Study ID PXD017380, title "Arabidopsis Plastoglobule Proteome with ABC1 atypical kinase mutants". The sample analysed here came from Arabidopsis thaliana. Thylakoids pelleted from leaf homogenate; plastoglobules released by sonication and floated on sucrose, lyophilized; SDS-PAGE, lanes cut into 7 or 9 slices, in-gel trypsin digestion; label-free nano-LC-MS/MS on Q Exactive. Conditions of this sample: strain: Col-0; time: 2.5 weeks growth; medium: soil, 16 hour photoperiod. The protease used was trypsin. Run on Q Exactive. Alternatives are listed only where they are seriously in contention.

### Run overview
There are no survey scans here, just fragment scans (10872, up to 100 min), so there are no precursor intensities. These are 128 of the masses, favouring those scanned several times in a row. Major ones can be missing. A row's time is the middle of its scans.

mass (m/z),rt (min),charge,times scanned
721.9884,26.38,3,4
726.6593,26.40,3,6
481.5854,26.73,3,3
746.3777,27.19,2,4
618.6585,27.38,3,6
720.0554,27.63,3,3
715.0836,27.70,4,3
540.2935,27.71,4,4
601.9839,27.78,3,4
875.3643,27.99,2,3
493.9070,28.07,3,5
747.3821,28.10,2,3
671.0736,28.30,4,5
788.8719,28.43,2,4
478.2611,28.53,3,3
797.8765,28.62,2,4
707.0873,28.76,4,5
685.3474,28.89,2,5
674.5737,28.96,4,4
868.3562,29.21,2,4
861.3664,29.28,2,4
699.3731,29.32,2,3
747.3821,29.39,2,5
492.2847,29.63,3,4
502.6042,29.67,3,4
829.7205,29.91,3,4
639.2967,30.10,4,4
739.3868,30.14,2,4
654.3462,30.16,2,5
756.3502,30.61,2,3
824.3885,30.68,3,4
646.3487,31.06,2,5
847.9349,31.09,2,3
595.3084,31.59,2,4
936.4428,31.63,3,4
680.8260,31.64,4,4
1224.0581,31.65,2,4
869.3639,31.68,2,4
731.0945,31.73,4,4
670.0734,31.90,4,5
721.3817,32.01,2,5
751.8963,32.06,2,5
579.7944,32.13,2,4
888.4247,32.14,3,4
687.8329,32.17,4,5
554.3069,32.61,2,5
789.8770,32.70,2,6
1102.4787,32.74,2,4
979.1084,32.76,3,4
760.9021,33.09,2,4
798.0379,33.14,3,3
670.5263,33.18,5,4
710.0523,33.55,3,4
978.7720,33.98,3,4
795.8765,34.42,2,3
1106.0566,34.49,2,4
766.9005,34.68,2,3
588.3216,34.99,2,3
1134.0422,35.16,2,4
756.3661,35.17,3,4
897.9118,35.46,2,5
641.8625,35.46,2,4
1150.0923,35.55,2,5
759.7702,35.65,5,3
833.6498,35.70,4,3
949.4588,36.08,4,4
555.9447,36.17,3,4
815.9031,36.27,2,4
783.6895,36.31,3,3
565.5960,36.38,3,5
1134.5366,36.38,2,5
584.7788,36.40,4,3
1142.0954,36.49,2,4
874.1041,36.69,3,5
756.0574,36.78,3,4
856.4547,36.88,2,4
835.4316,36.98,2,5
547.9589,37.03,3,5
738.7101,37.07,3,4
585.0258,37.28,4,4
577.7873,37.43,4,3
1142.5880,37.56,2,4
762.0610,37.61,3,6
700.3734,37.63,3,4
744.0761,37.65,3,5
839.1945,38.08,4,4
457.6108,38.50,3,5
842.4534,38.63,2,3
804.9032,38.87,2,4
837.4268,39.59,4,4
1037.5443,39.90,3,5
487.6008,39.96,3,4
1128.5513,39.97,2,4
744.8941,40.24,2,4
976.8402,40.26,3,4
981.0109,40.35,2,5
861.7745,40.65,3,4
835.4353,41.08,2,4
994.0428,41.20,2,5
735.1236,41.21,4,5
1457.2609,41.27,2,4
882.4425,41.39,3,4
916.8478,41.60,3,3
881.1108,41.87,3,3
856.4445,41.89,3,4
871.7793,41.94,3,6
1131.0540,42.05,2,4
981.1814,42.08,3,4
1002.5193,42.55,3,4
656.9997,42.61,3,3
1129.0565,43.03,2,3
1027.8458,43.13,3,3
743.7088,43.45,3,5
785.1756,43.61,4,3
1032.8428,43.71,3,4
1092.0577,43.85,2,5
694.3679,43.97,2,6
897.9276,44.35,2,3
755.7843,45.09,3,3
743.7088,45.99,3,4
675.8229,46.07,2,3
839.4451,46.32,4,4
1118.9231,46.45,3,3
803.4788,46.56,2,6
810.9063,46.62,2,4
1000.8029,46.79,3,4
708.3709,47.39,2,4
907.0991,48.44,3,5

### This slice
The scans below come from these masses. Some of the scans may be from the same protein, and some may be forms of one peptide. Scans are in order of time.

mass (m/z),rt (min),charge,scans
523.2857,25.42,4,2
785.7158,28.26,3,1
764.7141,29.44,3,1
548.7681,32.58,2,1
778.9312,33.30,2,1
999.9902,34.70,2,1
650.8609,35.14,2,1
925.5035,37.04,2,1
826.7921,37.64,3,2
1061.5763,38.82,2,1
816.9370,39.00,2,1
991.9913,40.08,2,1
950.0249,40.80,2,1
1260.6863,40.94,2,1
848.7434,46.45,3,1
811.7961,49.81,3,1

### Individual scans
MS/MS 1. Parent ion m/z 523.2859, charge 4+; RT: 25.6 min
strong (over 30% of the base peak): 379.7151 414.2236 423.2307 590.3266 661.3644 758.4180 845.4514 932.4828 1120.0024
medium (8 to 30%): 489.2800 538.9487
Peak assignments: y6++ = 379.7151; b4-H2O = 414.2236; y7++ = 423.2307; y6 = 758.4180; y7 = 845.4514; y8 = 932.4828
Peptide matches:
* GRFAAASSSLLPSSHLVSFR (0.60)

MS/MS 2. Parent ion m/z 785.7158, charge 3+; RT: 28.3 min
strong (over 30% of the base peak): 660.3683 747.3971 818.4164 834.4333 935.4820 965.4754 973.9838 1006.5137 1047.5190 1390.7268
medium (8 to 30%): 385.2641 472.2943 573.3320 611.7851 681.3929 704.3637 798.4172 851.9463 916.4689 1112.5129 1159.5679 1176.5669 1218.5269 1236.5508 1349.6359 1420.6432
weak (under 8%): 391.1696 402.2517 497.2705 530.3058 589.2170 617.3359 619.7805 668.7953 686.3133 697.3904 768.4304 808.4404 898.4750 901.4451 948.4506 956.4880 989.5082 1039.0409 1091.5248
Peak assignments: y4 = 472.2943; int(PKPSS) = 497.2705; y5 = 573.3320; y6 = 660.3683; y7 = 747.3971; y16++ = 808.4404; y8 = 834.4333; y17++ = 851.9463; y18++ = 916.4689; y9 = 935.4820; y19-NH3++ = 965.4754; y19++ = 973.9838; y10-NH3 = 989.5082; y10 = 1006.5137; y20++ = 1047.5190; b12-H2O = 1218.5269; b12 = 1236.5508; b13 = 1349.6359; y14 = 1390.7268; b14 = 1420.6432
Peptide matches:
* SSSFDESPKPSSLATSSSTSPIR (0.99)

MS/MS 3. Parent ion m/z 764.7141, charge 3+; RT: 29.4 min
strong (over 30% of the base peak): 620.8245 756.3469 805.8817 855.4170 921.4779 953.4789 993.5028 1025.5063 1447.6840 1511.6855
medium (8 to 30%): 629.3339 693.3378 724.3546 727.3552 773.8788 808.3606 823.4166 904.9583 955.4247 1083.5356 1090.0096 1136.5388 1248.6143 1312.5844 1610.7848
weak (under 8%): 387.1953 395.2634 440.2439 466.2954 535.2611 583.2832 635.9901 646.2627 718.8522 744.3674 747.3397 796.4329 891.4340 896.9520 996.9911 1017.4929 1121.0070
Peak assignments: int(PVVV) = 395.2634; y4 = 535.2611; y6-CH4SO = 629.3339; y6 = 693.3378; y7-CH4SO = 744.3674; y13-H2O++ = 747.3397; y13++ = 756.3469; y14-CH4SO++ = 773.8788; y14++ = 805.8817; y7 = 808.3606; y15-CH4SO++ = 823.4166; y15++ = 855.4170; y8-CH4SO = 891.4340; y16++ = 904.9583; y17-CH4SO++ = 921.4779; y17++ = 953.4789; y8 = 955.4247; b19-H2O++ = 993.5028; y18++ = 996.9911; y19++ = 1025.5063; y9 = 1083.5356; y20++ = 1090.0096; y11 = 1312.5844; y13-CH4SO = 1447.6840; y13 = 1511.6855; y14 = 1610.7848
Peptide matches:
* LEGSPVVVAQNDKFDASM[+15.9949]VNR (0.99)

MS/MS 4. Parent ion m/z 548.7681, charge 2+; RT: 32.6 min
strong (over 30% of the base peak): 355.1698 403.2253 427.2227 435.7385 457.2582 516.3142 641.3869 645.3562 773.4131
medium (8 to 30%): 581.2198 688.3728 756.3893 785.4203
Peak assignments: y3 = 403.2253; y7-NH3++ = 427.2227; y7++ = 435.7385; y4 = 516.3142; b5 = 581.2198; y5 = 645.3562; y6-NH3 = 756.3893; y6 = 773.4131
Peptide matches:
* [-17.0265]-QDPQELVER (0.99)

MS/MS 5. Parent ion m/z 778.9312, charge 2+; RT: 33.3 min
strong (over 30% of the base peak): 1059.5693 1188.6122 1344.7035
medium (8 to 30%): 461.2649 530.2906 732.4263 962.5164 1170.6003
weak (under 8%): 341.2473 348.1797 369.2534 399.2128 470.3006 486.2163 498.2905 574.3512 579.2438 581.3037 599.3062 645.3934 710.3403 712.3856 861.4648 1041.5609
Peak assignments: b4 = 369.2534; y5 = 461.2649; a5 = 470.3006; int(PTESA) = 486.2163; b5 = 498.2905; y11++ = 530.2906; y6 = 574.3512; int(PTESAI) = 599.3062; y7 = 645.3934; y8 = 732.4263; y9 = 861.4648; y10 = 962.5164; y11-H2O = 1041.5609; y11 = 1059.5693; y12-H2O = 1170.6003; y12 = 1188.6122; y14 = 1344.7035
Peptide matches:
* VIGVEPTESAILSGGK (0.99)

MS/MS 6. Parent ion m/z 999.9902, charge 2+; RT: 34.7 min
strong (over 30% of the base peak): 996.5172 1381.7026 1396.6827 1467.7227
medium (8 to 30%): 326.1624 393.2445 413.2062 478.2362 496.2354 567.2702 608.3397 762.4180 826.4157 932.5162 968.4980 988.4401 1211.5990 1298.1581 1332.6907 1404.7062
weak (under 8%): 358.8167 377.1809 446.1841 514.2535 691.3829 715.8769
Peak assignments: y3 = 393.2445; b4-H2O = 413.2062; b5-H2O = 514.2535; y5 = 608.3397; y6-CH4SO = 691.3829; y7-CH4SO = 762.4180; y7 = 826.4157; y9-CH4SO = 932.5162; y9 = 996.5172; y13 = 1396.6827; y14 = 1467.7227
Peptide matches:
* ELTSTAGEDVAVAM[+15.9949]NTFVK (0.90)

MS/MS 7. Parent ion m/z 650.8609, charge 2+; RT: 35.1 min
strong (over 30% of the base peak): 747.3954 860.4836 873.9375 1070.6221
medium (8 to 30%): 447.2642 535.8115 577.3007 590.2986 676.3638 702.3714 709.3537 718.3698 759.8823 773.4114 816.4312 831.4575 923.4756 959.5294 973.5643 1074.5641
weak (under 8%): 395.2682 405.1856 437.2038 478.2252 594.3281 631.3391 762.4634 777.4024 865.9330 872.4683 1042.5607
Peak assignments: int(PILA) = 395.2682; y4 = 478.2252; y10++ = 535.8115; y5 = 577.3007; y6 = 676.3638; y7 = 747.3954; y8 = 860.4836; y9 = 973.5643; y10 = 1070.6221
Peptide matches:
* TEPILAVVESSR (0.99)

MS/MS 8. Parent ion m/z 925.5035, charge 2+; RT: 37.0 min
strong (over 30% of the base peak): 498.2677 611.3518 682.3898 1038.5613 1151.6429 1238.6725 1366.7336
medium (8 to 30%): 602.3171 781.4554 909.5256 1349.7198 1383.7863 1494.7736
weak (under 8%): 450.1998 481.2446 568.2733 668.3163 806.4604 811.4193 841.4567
Peak assignments: y4-NH3 = 481.2446; y4 = 498.2677; y5 = 611.3518; y6 = 682.3898; y7 = 781.4554; y8 = 909.5256; y9 = 1038.5613; y10 = 1151.6429; y11 = 1238.6725; y12-NH3 = 1349.7198; y12 = 1366.7336
Peptide matches:
* LELQQSLEQVALPEPR (0.99)

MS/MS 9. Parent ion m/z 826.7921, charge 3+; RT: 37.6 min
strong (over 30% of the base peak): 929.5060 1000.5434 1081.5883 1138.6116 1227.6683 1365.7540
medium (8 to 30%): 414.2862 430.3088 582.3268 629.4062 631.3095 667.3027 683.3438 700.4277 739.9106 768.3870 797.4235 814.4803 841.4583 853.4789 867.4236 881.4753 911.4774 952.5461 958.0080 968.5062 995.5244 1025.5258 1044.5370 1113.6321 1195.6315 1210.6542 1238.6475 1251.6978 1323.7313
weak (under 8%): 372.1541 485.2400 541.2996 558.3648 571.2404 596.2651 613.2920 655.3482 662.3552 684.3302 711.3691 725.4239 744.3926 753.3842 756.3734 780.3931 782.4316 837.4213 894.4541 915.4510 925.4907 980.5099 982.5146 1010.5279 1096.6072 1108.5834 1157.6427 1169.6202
Peak assignments: int(ADNA) = 372.1541; y4 = 430.3088; b11++ = 541.2996; y5 = 558.3648; y6 = 629.4062; y7 = 700.4277; b7 = 725.4239; b15++ = 739.9106; y8 = 814.4803; b9 = 853.4789; b19++ = 925.4907; y9 = 929.5060; b10 = 952.5461; y10 = 1000.5434; b11 = 1081.5883; y11-NH3 = 1096.6072; y11 = 1113.6321; b12 = 1138.6116; b24-H2O++ = 1157.6427; y24-NH3++ = 1195.6315; y12-NH3 = 1210.6542; y12 = 1227.6683; b13 = 1251.6978; y13-NH3 = 1323.7313; b14 = 1365.7540
Peptide matches:
* AVSIKPEAGVEGLNIADNAAQLIGK (0.99)

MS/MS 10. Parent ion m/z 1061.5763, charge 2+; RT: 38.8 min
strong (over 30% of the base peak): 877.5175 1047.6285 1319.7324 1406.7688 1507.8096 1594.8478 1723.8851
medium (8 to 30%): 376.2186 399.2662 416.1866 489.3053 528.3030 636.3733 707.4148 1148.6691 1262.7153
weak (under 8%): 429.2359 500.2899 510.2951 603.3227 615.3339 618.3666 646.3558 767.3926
Peak assignments: y4 = 376.2186; b4 = 399.2662; int(LVES) = 429.2359; y5 = 489.3053; b5-H2O = 510.2951; b5 = 528.3030; b6 = 615.3339; y6-H2O = 618.3666; y6 = 636.3733; y7 = 707.4148; y9 = 877.5175; y11 = 1047.6285; y12 = 1148.6691; y13 = 1262.7153; y14 = 1319.7324; y15 = 1406.7688; y16 = 1507.8096; y17 = 1594.8478; y18 = 1723.8851
Peptide matches:
* SVLVESTSGNTGIGLAFIAASK (0.99)

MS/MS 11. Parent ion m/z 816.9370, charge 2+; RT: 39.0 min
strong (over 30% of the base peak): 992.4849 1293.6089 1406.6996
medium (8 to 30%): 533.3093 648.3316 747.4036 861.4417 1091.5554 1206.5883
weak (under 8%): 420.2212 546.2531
Peak assignments: y4 = 420.2212; y5 = 533.3093; y6 = 648.3316; y7 = 747.4036; y8 = 861.4417; y9 = 992.4849; y10 = 1091.5554; y11 = 1206.5883; y12 = 1293.6089; y13 = 1406.6996
Peptide matches:
* LILSDVMNVDITSGR (0.99)

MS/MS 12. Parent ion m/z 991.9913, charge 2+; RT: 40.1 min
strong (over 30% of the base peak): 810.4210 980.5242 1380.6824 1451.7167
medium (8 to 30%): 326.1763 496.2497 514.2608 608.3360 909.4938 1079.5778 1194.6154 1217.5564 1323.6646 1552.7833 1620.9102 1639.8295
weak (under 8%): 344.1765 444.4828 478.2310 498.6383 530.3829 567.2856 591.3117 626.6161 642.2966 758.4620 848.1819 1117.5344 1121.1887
Against scan 6, this peptide measures about 16.00 Da lighter. Shared peaks include scan 6's y5. Shifted by that mass: scan 6's y7 to 810.4210, y9 to 980.5242, y13 to 1380.6824, y14 to 1451.7167.
Peak assignments: b3-H2O = 326.1763; b3 = 344.1765; b5-H2O = 514.2608; y5-NH3 = 591.3117; y5 = 608.3360; b7-H2O = 642.2966; y7 = 810.4210; y8 = 909.4938; y9 = 980.5242; y10 = 1079.5778; y11 = 1194.6154; y12 = 1323.6646; y13 = 1380.6824; y14 = 1451.7167; y15 = 1552.7833; y16 = 1639.8295
Peptide matches:
* ELTSTAGEDVAVAMNTFVK (0.99)

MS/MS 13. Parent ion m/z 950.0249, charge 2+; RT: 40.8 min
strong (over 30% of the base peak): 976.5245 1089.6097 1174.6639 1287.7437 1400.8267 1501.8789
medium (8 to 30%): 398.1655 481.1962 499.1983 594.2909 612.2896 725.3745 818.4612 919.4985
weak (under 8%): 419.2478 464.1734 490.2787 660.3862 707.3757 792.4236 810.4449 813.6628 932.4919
Peak assignments: none
Peptide matches: none found

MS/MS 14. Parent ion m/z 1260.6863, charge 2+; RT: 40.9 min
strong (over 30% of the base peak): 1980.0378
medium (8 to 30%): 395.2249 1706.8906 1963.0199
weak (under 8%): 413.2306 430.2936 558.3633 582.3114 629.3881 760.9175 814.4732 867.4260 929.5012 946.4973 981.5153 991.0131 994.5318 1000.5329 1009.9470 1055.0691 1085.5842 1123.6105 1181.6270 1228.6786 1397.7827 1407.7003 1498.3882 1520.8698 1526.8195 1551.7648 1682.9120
Peak assignments: b4-H2O = 395.2249; y5 = 558.3633; b12-NH3++ = 582.3114; y6 = 629.3881; b15++ = 760.9175; y8 = 814.4732; y9 = 929.5012; b19++ = 946.4973; y20-H2O++ = 981.5153; y10 = 1000.5329; b11 = 1123.6105; y14 = 1397.7827; y15 = 1526.8195; y17 = 1682.9120; b17 = 1706.8906; b20 = 1963.0199; y20 = 1980.0378
Peptide matches:
* [+42.0106]-AVSIKPEAGVEGLNIADNAAQLIGK (0.40)

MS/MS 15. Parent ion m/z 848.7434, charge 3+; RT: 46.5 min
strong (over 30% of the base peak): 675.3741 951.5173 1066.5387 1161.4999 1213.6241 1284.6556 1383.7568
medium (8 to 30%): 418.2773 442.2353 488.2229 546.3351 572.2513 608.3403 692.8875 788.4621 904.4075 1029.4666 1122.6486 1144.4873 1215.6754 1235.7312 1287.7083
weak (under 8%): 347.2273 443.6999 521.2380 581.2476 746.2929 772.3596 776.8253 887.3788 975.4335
Peak assignments: y3 = 347.2273; int(IEQA) = 442.2353; y5 = 546.3351; y6 = 675.3741; b8-H2O = 772.3596; y7 = 788.4621; b9-NH3 = 887.3788; b9 = 904.4075; y8 = 951.5173; b10 = 975.4335; b11-NH3 = 1029.4666; y9 = 1066.5387; b12-NH3 = 1144.4873; b12 = 1161.4999; y10 = 1213.6241; y11 = 1284.6556
Peptide matches:
* STLNGTDTNAADVAFDYIEQALSK (0.90)

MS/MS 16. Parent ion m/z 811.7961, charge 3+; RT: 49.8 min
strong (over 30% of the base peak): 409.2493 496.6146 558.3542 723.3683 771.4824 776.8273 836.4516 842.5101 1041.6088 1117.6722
Peak assignments: b4 = 409.2493; y5 = 558.3542; b7 = 723.3683; y8 = 771.4824; b8 = 836.4516; y9 = 842.5101; y12 = 1041.6088
Peptide matches:
* [-17.0265]-QLALQEGLLVGISSGAAAAAAIQVAK (0.90)

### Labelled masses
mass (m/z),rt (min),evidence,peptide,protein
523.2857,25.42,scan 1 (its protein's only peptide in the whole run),GRFAAASSSLLPSSHLVSFR (uncertain),"Uncharacterized protein (A0A178WDG2), if the peptide is right (rests on one peptide)"
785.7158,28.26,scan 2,SSSFDESPKPSSLATSSSTSPIR,Uncharacterized protein T32M21_40 (Q9LZ81)
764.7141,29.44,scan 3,LEGSPVVVAQNDKFDASM[+15.9949]VNR,Uncharacterized protein T32M21_40 (Q9LZ81)
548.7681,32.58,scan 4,[-17.0265]-QDPQELVER,GSTL2
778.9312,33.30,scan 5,VIGVEPTESAILSGGK,OASB
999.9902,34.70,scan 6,ELTSTAGEDVAVAM[+15.9949]NTFVK,F24D7.19
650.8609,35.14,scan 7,TEPILAVVESSR,GSTL2
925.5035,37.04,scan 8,LELQQSLEQVALPEPR,F24D7.19
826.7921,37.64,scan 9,AVSIKPEAGVEGLNIADNAAQLIGK,OASB
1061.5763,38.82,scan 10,SVLVESTSGNTGIGLAFIAASK,OASB
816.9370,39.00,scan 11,LILSDVMNVDITSGR,GSTL2
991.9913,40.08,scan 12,ELTSTAGEDVAVAMNTFVK,F24D7.19
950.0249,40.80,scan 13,unknown,-
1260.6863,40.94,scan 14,[+42.0106]-AVSIKPEAGVEGLNIADNAAQLIGK (only a guess),"OASB, if the peptide is right"
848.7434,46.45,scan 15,STLNGTDTNAADVAFDYIEQALSK,GSTL2
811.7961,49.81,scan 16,[-17.0265]-QLALQEGLLVGISSGAAAAAAIQVAK,OASB

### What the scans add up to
- Scans 2 and 3: 2 peptides of Uncharacterized protein T32M21_40 (T32M21_40, Q9LZ81). These scans cover residues 36-58 and 151-171 of its 285 residues.
- Scans 4, 7, 11 and 15: 4 peptides of Glutathione S-transferase L2, chloroplastic (GSTL2, Q9M2W2). These scans cover residues 52-63, 188-211, 238-252 and 273-281 of its 292 residues.
- Scans 5, 9, 10 and 16: 4 peptides of Cysteine synthase, chloroplastic/chromoplastic (OASB, P47999). These scans cover residues 61-85, 138-159, 272-287 and 327-352 of its 392 residues. Scan 14 may belong here too.
- Scans 6, 8 and 12: 2 peptides of At1g63610 (F24D7.19, Q9CAC8). These scans cover residues 164-179 and 257-275 of its 340 residues.